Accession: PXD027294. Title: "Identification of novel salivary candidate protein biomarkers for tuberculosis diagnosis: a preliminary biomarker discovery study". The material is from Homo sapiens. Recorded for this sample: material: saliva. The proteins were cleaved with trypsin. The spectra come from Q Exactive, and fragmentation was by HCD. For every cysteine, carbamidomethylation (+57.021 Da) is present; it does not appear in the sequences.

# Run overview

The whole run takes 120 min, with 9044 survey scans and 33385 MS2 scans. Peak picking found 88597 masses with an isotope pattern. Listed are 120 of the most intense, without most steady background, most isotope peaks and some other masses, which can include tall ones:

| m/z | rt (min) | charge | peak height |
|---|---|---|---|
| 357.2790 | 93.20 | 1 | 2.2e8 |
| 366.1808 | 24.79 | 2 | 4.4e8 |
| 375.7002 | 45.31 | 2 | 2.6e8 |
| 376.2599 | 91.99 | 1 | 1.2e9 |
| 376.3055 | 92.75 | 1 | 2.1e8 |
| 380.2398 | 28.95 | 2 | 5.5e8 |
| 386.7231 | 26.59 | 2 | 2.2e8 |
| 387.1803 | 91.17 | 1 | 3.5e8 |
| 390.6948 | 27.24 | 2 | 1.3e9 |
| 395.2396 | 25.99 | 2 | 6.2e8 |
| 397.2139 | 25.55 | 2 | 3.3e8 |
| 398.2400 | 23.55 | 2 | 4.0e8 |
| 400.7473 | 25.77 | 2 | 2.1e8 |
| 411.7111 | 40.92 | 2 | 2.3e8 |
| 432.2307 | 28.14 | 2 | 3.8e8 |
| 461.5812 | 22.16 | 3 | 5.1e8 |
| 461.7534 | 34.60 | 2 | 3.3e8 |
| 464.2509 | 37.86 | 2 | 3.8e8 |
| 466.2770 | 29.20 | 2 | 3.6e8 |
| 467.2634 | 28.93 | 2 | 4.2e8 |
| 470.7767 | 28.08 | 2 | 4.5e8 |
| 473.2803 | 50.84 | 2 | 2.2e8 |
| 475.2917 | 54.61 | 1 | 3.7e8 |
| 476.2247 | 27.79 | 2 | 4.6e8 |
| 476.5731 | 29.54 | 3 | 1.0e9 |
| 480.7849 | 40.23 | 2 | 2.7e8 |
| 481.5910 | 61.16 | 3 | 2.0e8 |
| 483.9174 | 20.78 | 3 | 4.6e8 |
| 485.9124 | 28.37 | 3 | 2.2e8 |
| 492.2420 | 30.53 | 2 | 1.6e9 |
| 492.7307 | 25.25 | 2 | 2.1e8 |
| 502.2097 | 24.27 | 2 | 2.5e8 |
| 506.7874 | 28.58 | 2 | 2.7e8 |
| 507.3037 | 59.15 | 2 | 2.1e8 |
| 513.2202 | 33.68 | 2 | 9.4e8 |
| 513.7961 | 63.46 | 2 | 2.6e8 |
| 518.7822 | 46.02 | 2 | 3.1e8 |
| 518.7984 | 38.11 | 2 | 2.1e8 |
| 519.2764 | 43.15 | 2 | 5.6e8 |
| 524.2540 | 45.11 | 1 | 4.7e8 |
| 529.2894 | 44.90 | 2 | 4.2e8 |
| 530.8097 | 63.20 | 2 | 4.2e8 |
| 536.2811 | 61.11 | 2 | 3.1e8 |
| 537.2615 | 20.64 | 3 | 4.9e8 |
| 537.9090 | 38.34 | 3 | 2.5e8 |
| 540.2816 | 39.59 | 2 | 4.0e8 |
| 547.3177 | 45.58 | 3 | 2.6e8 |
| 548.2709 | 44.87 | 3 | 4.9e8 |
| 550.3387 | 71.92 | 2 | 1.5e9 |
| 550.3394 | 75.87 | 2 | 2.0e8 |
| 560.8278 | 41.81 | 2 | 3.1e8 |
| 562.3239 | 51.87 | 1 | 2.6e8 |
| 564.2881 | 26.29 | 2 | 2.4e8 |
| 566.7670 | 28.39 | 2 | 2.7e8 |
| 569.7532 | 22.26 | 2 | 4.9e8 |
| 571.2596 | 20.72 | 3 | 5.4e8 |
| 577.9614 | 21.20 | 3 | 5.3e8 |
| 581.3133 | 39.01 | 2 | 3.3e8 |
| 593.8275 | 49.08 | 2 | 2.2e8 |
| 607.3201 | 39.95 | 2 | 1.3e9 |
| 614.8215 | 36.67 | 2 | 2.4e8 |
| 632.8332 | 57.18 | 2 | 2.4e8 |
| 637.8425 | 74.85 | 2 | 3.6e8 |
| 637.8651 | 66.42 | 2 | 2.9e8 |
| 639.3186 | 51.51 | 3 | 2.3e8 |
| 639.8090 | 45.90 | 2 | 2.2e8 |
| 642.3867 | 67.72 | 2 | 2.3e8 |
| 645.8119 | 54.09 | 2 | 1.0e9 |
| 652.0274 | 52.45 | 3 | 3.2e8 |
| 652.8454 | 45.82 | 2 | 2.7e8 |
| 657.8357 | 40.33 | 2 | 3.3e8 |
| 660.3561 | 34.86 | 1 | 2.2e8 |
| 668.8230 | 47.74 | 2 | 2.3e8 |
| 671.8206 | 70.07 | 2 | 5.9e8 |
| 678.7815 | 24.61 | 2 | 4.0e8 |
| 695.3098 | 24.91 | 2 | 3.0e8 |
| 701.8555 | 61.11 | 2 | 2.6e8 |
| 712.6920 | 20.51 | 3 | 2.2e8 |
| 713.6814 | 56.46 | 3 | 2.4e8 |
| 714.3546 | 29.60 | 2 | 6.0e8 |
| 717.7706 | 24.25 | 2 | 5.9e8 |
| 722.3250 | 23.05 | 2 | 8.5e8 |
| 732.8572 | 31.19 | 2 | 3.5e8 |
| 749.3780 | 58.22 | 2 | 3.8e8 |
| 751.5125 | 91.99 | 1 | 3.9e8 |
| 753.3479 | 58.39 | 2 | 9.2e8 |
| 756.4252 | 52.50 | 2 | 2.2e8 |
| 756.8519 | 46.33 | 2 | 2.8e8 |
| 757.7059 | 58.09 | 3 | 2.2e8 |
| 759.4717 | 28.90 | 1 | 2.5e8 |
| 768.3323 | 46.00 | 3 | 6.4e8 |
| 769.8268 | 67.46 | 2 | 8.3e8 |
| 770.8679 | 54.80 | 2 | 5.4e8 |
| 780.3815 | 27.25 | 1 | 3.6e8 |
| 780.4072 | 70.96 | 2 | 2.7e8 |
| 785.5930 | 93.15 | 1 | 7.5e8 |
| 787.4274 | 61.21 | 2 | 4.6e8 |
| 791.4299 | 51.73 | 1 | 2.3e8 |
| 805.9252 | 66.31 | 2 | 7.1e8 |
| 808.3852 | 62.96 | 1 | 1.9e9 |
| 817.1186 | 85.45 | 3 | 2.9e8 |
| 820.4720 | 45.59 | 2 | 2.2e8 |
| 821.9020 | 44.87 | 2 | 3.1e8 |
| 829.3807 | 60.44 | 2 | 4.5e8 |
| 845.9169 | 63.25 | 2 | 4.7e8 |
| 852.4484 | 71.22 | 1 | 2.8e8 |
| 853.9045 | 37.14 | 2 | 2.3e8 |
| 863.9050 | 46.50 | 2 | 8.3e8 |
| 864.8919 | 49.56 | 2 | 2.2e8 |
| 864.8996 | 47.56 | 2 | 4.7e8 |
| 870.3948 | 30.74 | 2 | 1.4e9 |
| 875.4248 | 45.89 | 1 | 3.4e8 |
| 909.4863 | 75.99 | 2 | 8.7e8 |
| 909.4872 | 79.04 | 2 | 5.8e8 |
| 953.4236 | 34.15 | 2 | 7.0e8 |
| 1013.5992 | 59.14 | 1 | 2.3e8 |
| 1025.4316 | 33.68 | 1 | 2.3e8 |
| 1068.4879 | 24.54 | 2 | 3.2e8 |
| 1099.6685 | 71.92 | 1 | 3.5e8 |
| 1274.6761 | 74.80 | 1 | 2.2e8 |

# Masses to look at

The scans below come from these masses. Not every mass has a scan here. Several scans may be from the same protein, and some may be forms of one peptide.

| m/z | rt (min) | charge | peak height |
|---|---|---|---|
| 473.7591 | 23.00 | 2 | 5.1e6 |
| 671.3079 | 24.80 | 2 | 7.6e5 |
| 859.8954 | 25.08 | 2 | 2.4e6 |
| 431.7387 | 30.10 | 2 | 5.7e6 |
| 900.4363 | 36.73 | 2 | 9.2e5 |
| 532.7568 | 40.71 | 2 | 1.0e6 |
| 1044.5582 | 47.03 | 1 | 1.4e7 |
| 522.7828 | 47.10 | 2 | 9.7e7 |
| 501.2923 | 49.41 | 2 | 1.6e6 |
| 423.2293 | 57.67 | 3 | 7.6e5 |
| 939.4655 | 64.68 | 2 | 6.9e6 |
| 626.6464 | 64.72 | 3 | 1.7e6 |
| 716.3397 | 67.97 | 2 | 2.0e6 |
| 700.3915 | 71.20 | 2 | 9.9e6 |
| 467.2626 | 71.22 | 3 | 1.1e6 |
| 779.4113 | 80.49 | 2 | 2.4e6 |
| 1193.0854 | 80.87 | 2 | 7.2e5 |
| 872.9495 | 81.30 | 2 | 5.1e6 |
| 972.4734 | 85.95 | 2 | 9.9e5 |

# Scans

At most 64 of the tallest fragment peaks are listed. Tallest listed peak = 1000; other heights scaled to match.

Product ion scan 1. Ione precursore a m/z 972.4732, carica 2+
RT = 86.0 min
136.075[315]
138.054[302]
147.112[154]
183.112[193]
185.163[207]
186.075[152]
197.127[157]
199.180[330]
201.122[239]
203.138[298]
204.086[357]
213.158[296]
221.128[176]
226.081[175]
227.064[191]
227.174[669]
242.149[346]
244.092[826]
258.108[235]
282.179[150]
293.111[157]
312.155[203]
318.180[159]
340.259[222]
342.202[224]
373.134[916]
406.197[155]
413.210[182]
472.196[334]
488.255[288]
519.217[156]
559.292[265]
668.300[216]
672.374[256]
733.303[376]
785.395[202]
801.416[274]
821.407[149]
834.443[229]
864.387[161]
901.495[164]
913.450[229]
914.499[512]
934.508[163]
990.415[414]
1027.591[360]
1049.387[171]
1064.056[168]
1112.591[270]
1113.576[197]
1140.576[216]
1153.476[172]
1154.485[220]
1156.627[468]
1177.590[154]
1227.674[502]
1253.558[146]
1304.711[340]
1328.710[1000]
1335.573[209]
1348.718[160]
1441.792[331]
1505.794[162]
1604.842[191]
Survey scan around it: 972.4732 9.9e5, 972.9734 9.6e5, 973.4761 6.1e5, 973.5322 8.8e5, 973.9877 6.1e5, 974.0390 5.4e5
Ion assignments: 203.14 is y2, 244.09 is b2, 373.13 is b3, 472.20 is b4, 733.30 is b6, 990.42 is b8, 1153.48 is b9, 226.08 is b2-18, 227.06 is b2-17, 1335.57 is b11-18, 242.15 is LGA internal, 318.18 is FLG internal, 519.22 is NFQE internal, 136.08 is imm(Y), 1154.49 is b9 iso1
Proposed peptides:
* DQEVNFQEYVTFLGALA 0.85
From: Protein S100-A6 (S100A6, P06703)

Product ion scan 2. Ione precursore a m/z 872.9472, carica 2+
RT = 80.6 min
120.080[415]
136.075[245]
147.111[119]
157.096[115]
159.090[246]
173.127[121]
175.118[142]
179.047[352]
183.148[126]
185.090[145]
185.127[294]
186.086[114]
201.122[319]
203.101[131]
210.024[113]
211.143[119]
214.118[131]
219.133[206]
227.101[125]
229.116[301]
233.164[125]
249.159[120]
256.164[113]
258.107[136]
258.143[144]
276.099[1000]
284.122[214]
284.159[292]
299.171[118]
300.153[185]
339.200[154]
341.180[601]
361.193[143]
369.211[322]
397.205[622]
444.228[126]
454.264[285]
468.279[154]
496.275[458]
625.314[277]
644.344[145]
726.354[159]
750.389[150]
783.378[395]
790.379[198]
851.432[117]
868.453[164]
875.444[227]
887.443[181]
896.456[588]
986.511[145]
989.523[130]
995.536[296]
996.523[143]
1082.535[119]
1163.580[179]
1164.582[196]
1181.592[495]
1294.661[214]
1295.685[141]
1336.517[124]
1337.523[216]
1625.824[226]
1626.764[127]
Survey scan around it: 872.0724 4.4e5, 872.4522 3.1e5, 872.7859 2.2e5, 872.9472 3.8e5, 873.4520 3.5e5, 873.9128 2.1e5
Ion assignments: 219.13 is y2, 726.35 is b6, 783.38 is b7, 896.46 is b8, 995.54 is b9, 1181.59 is b11, 1294.66 is b12, 201.12 is y2-18, 1163.58 is b11-18, 1164.58 is b11-17, 300.15 is EGL internal, 120.08 is imm(F)
Proposed peptides:
* VIHDNFGIVEGLMTTV 0.90
From: Glyceraldehyde-3-phosphate dehydrogenase (GAPDH, P04406)

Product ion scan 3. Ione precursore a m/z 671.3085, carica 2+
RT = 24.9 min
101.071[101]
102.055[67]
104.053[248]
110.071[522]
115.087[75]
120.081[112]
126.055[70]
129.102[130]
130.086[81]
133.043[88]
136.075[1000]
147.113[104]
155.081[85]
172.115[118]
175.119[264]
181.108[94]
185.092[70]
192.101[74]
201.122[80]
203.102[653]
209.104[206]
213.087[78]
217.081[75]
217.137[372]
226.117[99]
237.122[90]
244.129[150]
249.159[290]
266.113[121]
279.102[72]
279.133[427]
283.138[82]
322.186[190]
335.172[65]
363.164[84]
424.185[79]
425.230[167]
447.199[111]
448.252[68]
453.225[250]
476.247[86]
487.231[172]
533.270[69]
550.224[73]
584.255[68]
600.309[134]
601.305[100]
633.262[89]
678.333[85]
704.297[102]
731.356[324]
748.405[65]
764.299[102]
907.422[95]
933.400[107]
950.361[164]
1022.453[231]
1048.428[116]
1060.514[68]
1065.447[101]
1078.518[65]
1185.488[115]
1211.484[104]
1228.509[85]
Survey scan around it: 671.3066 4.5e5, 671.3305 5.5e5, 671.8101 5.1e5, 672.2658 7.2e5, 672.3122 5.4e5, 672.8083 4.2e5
Ion assignments: nothing assigned
Proposed peptides: unknown

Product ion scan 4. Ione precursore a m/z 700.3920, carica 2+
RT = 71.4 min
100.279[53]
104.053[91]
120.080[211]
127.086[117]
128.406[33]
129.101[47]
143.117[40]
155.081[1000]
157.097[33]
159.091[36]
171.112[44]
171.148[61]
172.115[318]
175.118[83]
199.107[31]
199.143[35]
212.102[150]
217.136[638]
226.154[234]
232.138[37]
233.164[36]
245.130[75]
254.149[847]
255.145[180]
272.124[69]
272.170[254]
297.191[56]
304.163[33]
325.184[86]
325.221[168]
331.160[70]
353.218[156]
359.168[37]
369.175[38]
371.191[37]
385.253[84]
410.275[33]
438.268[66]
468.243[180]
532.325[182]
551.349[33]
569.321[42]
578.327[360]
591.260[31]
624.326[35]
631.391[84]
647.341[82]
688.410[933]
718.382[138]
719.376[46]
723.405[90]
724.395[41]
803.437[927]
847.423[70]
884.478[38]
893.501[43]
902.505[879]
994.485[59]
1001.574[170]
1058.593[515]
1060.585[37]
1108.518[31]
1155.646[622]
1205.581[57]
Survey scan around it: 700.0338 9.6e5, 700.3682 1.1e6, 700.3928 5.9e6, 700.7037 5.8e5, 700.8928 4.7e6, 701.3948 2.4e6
Ion assignments: 175.12 is y1, 272.17 is y2, 385.25 is y3, 532.33 is y4, 631.39 is y5, 688.41 is y6, 803.44 is y7, 902.51 is y8, 1001.57 is y9, 1058.59 is y10, 1155.65 is y11, 578.33 is y11^2, 245.13 is b2, 255.15 is y2-17, 569.32 is y11-18^2, 217.14 is a2, 127.09 is PG-28 internal, 129.10 is GV-28 internal, 155.08 is PG internal, 157.10 is GV internal, 171.15 is VV-28 internal, 199.14 is VV internal, 254.15 is PGV internal, 272.12 is VDG internal, 304.16 is GVF internal, 353.22 is PGVV internal, 371.19 is GVVD internal, 468.24 is PGVVD internal, 104.05 is imm(M), 120.08 is imm(F)
Proposed peptides:
* MIPGVVDGVFLPR 0.99
From: Cocaine esterase (CES2, O00748)

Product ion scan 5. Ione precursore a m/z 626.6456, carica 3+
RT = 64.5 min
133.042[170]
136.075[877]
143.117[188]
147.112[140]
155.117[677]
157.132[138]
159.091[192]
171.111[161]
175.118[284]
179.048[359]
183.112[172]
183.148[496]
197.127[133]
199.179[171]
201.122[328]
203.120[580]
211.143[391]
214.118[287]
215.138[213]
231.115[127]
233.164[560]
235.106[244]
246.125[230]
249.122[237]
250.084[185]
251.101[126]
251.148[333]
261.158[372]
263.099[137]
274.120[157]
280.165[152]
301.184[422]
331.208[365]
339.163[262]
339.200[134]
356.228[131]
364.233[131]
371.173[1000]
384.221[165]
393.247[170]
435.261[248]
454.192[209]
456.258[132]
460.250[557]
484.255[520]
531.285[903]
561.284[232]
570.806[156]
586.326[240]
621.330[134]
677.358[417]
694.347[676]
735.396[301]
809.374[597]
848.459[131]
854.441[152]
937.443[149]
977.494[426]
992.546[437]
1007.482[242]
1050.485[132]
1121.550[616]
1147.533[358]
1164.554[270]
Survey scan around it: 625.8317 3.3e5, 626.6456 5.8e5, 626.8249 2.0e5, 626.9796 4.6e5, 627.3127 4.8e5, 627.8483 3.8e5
Ion assignments: 175.12 is y1, 331.21 is y3, 460.25 is y4, 531.29 is y5, 694.35 is y6, 809.37 is y7, 1121.55 is y10, 561.28 is y10^2, 274.12 is b2, 371.17 is b3, 484.26 is b4, 339.16 is y6-17^2, 1007.48 is y9-17, 246.13 is a2, 456.26 is a4, 133.04 is imm(C(cam)), 136.08 is imm(Y)
Proposed peptides:
* (carb)-VMPICLPSKDYAEVGR 0.85
From: Haptoglobin (HP, P00738)

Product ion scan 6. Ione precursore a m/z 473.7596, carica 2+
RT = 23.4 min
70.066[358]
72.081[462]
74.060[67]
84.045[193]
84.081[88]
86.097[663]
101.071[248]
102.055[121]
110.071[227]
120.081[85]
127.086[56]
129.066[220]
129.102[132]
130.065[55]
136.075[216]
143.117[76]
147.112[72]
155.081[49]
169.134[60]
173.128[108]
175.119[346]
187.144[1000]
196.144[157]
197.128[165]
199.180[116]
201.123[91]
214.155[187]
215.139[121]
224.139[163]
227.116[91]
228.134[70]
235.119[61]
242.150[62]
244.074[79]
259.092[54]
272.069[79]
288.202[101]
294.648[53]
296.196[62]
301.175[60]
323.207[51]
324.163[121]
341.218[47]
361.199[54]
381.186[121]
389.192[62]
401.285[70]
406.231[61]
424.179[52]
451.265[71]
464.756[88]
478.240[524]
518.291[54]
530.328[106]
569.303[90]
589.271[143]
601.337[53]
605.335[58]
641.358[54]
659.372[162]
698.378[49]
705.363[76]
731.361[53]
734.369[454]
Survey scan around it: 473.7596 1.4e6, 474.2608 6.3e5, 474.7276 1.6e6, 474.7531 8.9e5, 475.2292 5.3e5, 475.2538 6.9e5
Ion assignments: 227.12 is y2, 324.16 is y3, 381.19 is y4, 478.24 is y5, 705.36 is y7, 242.15 is b2, 341.22 is b3, 589.27 is y6-17, 224.14 is b2-18, 323.21 is b3-18, 451.27 is b4-18, 605.34 is b6-18, 101.07 is a1, 214.16 is a2, 464.76 is precursor-18^2, 127.09 is PG-28 internal, 155.08 is PG internal, 228.13 is VQ internal, 235.12 is PH internal, 389.19 is PGPH internal, 70.07 is imm(P), 72.08 is imm(V), 84.05 is imm(Q-17), 86.10 is imm(L/I), 110.07 is imm(H)
Proposed peptides:
* QLVQPGPHA 0.99
From: Serine protease 27 (PRSS27, Q9BQR3)

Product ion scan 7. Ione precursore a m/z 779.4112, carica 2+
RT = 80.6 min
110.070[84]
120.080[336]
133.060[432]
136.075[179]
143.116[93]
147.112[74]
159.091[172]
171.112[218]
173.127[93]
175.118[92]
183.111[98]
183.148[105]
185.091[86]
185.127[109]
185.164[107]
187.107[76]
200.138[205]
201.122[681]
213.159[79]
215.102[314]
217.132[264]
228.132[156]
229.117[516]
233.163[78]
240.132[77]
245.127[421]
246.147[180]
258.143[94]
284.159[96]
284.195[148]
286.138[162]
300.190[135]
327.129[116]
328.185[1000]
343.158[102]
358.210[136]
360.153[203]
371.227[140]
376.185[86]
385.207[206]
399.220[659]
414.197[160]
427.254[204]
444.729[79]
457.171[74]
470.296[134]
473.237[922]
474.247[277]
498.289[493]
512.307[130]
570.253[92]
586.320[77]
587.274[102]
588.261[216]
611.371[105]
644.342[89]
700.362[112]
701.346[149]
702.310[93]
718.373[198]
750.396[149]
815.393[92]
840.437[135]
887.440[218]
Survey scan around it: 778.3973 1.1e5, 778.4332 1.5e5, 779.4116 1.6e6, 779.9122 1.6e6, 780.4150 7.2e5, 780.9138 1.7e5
Ion assignments: 133.06 is y1, 246.15 is y2, 474.25 is y4, 718.37 is y6, 215.10 is b2, 328.19 is b3, 427.25 is b4, 498.29 is b5, 611.37 is b6, 840.44 is b8, 228.13 is y2-18, 229.12 is y2-17, 343.16 is y3-18, 700.36 is y6-18, 701.35 is y6-17, 815.39 is y7-18, 187.11 is a2, 300.19 is a3, 470.30 is a5, 284.20 is IVA internal, 327.13 is NDP internal, 358.21 is PFI internal, 360.15 is DPF internal, 376.19 is FID internal, 399.22 is DIVA internal, 414.20 is AIND internal, 473.24 is DPFI internal, 586.32 is PFIDL internal, 120.08 is imm(F)
Proposed peptides:
* VDIVAINDPFIDLN 0.99
From: Glyceraldehyde-3-phosphate dehydrogenase (GAPDH, P04406)

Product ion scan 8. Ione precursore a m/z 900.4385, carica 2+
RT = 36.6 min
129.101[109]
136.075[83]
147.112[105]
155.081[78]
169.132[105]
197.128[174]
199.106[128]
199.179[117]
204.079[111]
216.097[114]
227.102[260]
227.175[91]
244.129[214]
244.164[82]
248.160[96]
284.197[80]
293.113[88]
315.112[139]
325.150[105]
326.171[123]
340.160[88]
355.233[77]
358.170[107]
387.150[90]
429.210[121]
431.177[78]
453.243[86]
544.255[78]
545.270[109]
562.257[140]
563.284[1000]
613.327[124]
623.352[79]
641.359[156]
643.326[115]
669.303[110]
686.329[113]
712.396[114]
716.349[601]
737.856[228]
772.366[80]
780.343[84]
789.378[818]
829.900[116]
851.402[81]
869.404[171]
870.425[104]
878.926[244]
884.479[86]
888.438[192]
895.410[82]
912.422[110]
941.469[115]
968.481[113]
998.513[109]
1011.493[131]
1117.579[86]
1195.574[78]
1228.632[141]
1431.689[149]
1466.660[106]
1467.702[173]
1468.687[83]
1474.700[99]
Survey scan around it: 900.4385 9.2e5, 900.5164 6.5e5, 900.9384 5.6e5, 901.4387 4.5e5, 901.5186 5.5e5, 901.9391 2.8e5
Ion assignments: 789.38 is y7, 888.44 is y8, 387.15 is b4, 686.33 is b7, 912.42 is b9, 1011.49 is b10, 197.13 is y2-18, 870.43 is y8-18, 244.13 is a3
Proposed peptides:
* GDVDVSLPEVEGEMKVP 0.60
From: Neuroblast differentiation-associated protein AHNAK (AHNAK, Q09666), if the peptide is right

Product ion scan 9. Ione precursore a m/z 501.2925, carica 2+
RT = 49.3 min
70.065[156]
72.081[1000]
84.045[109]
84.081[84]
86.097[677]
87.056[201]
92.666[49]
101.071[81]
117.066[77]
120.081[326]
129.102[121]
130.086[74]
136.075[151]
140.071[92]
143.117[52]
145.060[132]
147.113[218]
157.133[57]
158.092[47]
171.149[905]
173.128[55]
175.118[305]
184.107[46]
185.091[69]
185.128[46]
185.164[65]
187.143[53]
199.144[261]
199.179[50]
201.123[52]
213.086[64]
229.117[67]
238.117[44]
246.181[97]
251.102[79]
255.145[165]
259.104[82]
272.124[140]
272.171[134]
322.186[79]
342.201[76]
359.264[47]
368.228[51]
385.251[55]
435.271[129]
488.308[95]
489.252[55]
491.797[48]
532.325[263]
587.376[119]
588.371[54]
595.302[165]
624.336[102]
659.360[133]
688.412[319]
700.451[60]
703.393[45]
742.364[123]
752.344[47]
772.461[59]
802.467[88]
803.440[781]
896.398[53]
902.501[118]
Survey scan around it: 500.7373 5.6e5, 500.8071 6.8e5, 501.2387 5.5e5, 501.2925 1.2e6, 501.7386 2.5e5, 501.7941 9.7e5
Relative to scan 4, the neutral mass is about 398.20 Da lighter. The peaks in common include that scan's y1, y2, y3, y4, y6, y7 and y8.
Ion assignments: 175.12 is y1, 272.17 is y2, 385.25 is y3, 532.33 is y4, 688.41 is y6, 803.44 is y7, 902.50 is y8, 199.14 is b2, 158.09 is y1-17, 255.15 is y2-17, 368.23 is y3-17, 171.15 is a2, 272.12 is VDG internal, 70.07 is imm(P), 72.08 is imm(V), 86.10 is imm(L/I), 120.08 is imm(F)
Proposed peptides:
* VVDGVFLPR 0.99
From: Cocaine esterase (CES2, O00748)

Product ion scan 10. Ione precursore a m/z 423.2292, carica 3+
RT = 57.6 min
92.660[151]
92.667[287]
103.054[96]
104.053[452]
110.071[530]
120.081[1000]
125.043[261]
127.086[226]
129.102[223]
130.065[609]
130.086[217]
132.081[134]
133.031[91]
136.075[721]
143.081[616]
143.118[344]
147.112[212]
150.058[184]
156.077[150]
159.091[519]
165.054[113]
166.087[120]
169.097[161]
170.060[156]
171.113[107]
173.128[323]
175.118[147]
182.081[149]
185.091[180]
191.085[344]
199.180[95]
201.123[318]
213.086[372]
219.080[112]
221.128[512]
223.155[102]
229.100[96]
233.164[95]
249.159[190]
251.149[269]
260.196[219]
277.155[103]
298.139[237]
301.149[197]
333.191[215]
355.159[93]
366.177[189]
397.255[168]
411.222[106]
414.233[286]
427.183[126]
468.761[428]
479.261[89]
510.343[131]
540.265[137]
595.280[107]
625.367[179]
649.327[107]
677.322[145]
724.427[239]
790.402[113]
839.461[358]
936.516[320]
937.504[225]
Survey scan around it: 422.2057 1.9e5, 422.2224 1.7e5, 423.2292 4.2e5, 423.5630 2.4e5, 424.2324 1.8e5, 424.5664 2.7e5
Ion assignments: 147.11 is y1, 260.20 is y2, 397.26 is y3, 510.34 is y4, 625.37 is y5, 724.43 is y6, 839.46 is y7, 936.52 is y8, 468.76 is y8^2, 201.12 is b2, 129.10 is y1-18, 130.09 is y1-17, 173.13 is a2, 366.18 is DLH internal, 427.18 is PDVD internal, 479.26 is DLHL internal, 540.27 is PDVDL internal, 677.32 is PDVDLH internal, 104.05 is imm(M), 110.07 is imm(H)
Proposed peptides:
* ISMPDVDLHLK 0.99
From: Neuroblast differentiation-associated protein AHNAK (AHNAK, Q09666)

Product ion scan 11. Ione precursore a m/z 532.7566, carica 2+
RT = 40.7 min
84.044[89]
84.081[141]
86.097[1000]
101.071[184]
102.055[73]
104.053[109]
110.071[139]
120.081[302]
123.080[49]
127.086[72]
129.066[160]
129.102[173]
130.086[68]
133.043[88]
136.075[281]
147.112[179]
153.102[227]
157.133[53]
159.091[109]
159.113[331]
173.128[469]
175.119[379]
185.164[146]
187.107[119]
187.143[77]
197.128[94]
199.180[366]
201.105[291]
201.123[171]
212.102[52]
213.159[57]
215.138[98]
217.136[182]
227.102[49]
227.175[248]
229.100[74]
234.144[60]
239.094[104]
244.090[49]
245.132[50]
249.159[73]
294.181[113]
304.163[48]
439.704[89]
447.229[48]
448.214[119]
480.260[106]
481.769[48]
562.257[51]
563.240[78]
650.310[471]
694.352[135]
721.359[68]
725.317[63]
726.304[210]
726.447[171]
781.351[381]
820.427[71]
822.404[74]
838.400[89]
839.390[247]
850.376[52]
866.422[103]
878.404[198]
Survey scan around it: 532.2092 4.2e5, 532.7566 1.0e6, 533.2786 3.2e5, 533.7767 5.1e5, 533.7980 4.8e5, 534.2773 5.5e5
Ion assignments: 175.12 is y1, 650.31 is y6, 781.35 is y7, 878.40 is y8, 439.70 is y8^2, 187.11 is b2, 159.11 is a2, 104.05 is imm(M)
Proposed peptides:
* SVPMGGMMVR 0.70
From: Proteasome subunit beta type-6 (PSMB6, P28072), if the peptide is right

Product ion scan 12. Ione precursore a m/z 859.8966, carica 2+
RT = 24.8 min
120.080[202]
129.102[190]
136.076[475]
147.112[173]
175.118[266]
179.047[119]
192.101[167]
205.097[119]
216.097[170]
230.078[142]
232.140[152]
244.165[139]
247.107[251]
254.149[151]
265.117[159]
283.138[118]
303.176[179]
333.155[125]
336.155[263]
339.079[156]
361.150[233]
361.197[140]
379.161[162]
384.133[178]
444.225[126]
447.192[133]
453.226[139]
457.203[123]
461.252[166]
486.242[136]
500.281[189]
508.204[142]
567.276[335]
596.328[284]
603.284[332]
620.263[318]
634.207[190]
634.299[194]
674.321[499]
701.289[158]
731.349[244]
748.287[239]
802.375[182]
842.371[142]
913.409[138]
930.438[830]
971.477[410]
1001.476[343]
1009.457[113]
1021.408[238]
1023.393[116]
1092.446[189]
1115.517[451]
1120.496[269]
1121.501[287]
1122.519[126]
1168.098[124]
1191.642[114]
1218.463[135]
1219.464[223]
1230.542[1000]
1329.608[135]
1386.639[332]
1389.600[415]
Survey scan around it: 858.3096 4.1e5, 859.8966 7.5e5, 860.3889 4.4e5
Ion assignments: 175.12 is y1, 232.14 is y2, 303.18 is y3, 603.28 is y6, 674.32 is y7, 802.38 is y8, 930.44 is y10, 1001.48 is y11, 1115.52 is y12, 1230.54 is y13, 1329.61 is y14, 1386.64 is y15, 205.10 is b2, 333.16 is b3, 913.41 is y10-17, 701.29 is b7-17, 842.37 is b9-18, 120.08 is imm(F)
Proposed peptides:
* FGQGVDNAAGQAGNEAGR 0.99
From: Suprabasin (SBSN, Q6UWP8)

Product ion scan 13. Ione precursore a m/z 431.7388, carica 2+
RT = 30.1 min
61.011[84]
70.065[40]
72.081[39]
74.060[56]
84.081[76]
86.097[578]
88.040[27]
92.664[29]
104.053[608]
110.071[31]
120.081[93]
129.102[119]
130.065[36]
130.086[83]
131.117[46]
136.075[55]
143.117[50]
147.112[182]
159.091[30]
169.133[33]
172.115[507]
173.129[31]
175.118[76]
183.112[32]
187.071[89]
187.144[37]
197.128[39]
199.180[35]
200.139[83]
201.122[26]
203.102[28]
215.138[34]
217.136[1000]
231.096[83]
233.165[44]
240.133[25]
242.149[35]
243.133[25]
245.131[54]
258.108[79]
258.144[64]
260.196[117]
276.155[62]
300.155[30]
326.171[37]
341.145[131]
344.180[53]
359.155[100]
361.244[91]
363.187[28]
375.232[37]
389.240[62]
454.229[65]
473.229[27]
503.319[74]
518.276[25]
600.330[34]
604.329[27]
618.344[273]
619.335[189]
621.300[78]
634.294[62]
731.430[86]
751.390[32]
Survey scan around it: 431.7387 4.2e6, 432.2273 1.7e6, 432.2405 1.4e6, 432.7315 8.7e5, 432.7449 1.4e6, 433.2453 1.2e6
Ion assignments: 147.11 is y1, 260.20 is y2, 361.24 is y3, 503.32 is y5, 618.34 is y6, 731.43 is y7, 245.13 is b2, 129.10 is y1-18, 130.09 is y1-17, 600.33 is y6-18, 217.14 is a2, 187.07 is DA internal, 187.14 is TL-28 internal, 197.13 is TL-18 internal, 215.14 is TL internal, 258.11 is DAA internal, 300.16 is IDA internal, 359.16 is DAAT internal, 74.06 is imm(T), 84.08 is imm(K-17), 86.10 is imm(L/I), 88.04 is imm(D), 104.05 is imm(M)
Proposed peptides:
* MIDAATLK 0.99
From: Fibrinogen gamma chain (FGG, P02679) (or a close relative)

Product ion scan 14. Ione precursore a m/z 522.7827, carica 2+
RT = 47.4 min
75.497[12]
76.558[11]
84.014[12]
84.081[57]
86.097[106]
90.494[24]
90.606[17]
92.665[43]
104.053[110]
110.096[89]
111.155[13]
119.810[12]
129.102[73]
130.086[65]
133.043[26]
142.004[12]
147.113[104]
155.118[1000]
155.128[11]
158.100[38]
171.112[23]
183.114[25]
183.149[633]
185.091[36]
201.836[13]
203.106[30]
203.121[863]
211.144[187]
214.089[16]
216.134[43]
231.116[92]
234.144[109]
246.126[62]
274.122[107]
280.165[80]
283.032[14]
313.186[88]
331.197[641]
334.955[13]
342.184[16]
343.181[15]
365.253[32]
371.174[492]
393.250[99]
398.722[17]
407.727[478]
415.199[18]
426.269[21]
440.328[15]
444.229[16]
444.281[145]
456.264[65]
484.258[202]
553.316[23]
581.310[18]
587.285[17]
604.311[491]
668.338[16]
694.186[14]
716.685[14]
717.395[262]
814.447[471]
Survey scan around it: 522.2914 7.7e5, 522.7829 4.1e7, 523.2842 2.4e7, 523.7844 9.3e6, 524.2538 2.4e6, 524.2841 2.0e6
Ion assignments: 147.11 is y1, 234.14 is y2, 331.20 is y3, 444.28 is y4, 604.31 is y5, 717.40 is y6, 814.45 is y7, 407.73 is y7^2, 231.12 is b2, 129.10 is y1-18, 130.09 is y1-17, 216.13 is y2-18, 313.19 is y3-18, 426.27 is y4-18, 587.29 is y5-17, 398.72 is y7-18^2, 203.12 is a2, 183.15 is PI-28 internal, 185.09 is PS internal, 211.14 is PI internal, 246.13 is IC-28 internal, 274.12 is IC internal, 342.18 is MPI internal, 371.17 is PIC internal, 484.26 is PICL internal, 581.31 is PICLP internal, 668.34 is PICLPS internal, 84.08 is imm(K-17), 86.10 is imm(L/I), 104.05 is imm(M), 133.04 is imm(C(cam))
Proposed peptides:
* VMPICLPSK 0.99
From: Haptoglobin (HP, P00738) (or a close relative)

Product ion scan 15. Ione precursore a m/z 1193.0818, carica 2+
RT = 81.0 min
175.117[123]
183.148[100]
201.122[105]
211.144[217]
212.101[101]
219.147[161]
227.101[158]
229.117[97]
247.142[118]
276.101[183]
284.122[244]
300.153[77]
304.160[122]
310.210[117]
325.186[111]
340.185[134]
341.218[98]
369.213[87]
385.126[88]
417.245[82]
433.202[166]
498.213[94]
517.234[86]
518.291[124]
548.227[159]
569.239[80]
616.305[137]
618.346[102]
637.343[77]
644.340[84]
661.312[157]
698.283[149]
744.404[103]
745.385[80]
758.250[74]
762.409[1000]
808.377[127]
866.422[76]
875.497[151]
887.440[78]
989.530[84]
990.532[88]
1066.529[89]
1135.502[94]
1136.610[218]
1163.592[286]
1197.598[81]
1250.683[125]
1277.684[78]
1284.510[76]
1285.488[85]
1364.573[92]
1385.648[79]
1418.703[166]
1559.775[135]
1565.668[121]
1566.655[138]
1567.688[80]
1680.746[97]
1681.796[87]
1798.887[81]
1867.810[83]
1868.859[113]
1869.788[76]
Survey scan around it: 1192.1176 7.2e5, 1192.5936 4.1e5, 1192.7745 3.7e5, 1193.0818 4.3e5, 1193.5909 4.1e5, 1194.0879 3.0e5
Ion assignments: 417.25 is y4, 518.29 is y5, 762.41 is y7, 875.50 is y8, 989.53 is y9, 1136.61 is y10, 247.14 is b2, 744.40 is y7-18, 745.39 is y7-17, 219.15 is a2, 325.19 is NIP internal, 517.23 is PFTGN internal, 616.31 is PFTGNV internal, 990.53 is y9 iso1
Proposed peptides:
* FVESDADEELLFNIPFTGNVK selected as M+1 0.35
* FVESDADEELLFN(deam)IPFTGNVK 0.15
The 1 Da shift has two readings: isotope or deamidation.
From: PITH domain-containing protein 1 (PITHD1, Q9GZP4), if the peptide is right

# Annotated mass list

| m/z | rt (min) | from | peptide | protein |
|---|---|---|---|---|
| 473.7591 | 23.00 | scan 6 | QLVQPGPHA | PRSS27 |
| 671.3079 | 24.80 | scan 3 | unknown | - |
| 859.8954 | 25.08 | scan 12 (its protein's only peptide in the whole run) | FGQGVDNAAGQAGNEAGR | SBSN (rests on one peptide) |
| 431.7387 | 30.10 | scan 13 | MIDAATLK | FGG (or a close relative) |
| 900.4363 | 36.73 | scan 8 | GDVDVSLPEVEGEMKVP (uncertain) | AHNAK, if the peptide is right |
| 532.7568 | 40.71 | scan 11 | SVPMGGMMVR (uncertain) | PSMB6, if the peptide is right |
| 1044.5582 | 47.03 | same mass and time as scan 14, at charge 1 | VMPICLPSK | HP (or a close relative) |
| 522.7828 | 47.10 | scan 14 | VMPICLPSK | HP (or a close relative) |
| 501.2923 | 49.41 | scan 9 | VVDGVFLPR | CES2 |
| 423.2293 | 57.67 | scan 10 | ISMPDVDLHLK | AHNAK |
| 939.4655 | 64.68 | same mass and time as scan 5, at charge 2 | (carb)-VMPICLPSKDYAEVGR | HP |
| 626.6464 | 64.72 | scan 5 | (carb)-VMPICLPSKDYAEVGR | HP |
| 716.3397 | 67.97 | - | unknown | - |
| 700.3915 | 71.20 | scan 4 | MIPGVVDGVFLPR | CES2 |
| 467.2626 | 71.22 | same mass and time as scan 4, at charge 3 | MIPGVVDGVFLPR | CES2 |
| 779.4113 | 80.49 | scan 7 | VDIVAINDPFIDLN | GAPDH |
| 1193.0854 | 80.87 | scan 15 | FVESDADEELLFNIPFTGNVK selected as M+1 (only a guess) | PITHD1, if the peptide is right |
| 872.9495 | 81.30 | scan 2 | VIHDNFGIVEGLMTTV | GAPDH |
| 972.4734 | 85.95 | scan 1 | DQEVNFQEYVTFLGALA | S100A6 |

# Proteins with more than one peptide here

- Scans 2 and 7: 2 peptides of Glyceraldehyde-3-phosphate dehydrogenase (GAPDH, P04406). These scans cover residues 28-41 and 163-178 of its 335 residues.
- Scans 4 and 9: 2 peptides of Cocaine esterase (CES2, O00748). These scans cover residues 309-321 of its 559 residues.
- Scans 5 and 14: 2 peptides of Haptoglobin (HP, P00738). These scans cover residues 262-277 of its 406 residues. 1 of the peptides could also come from a close relative.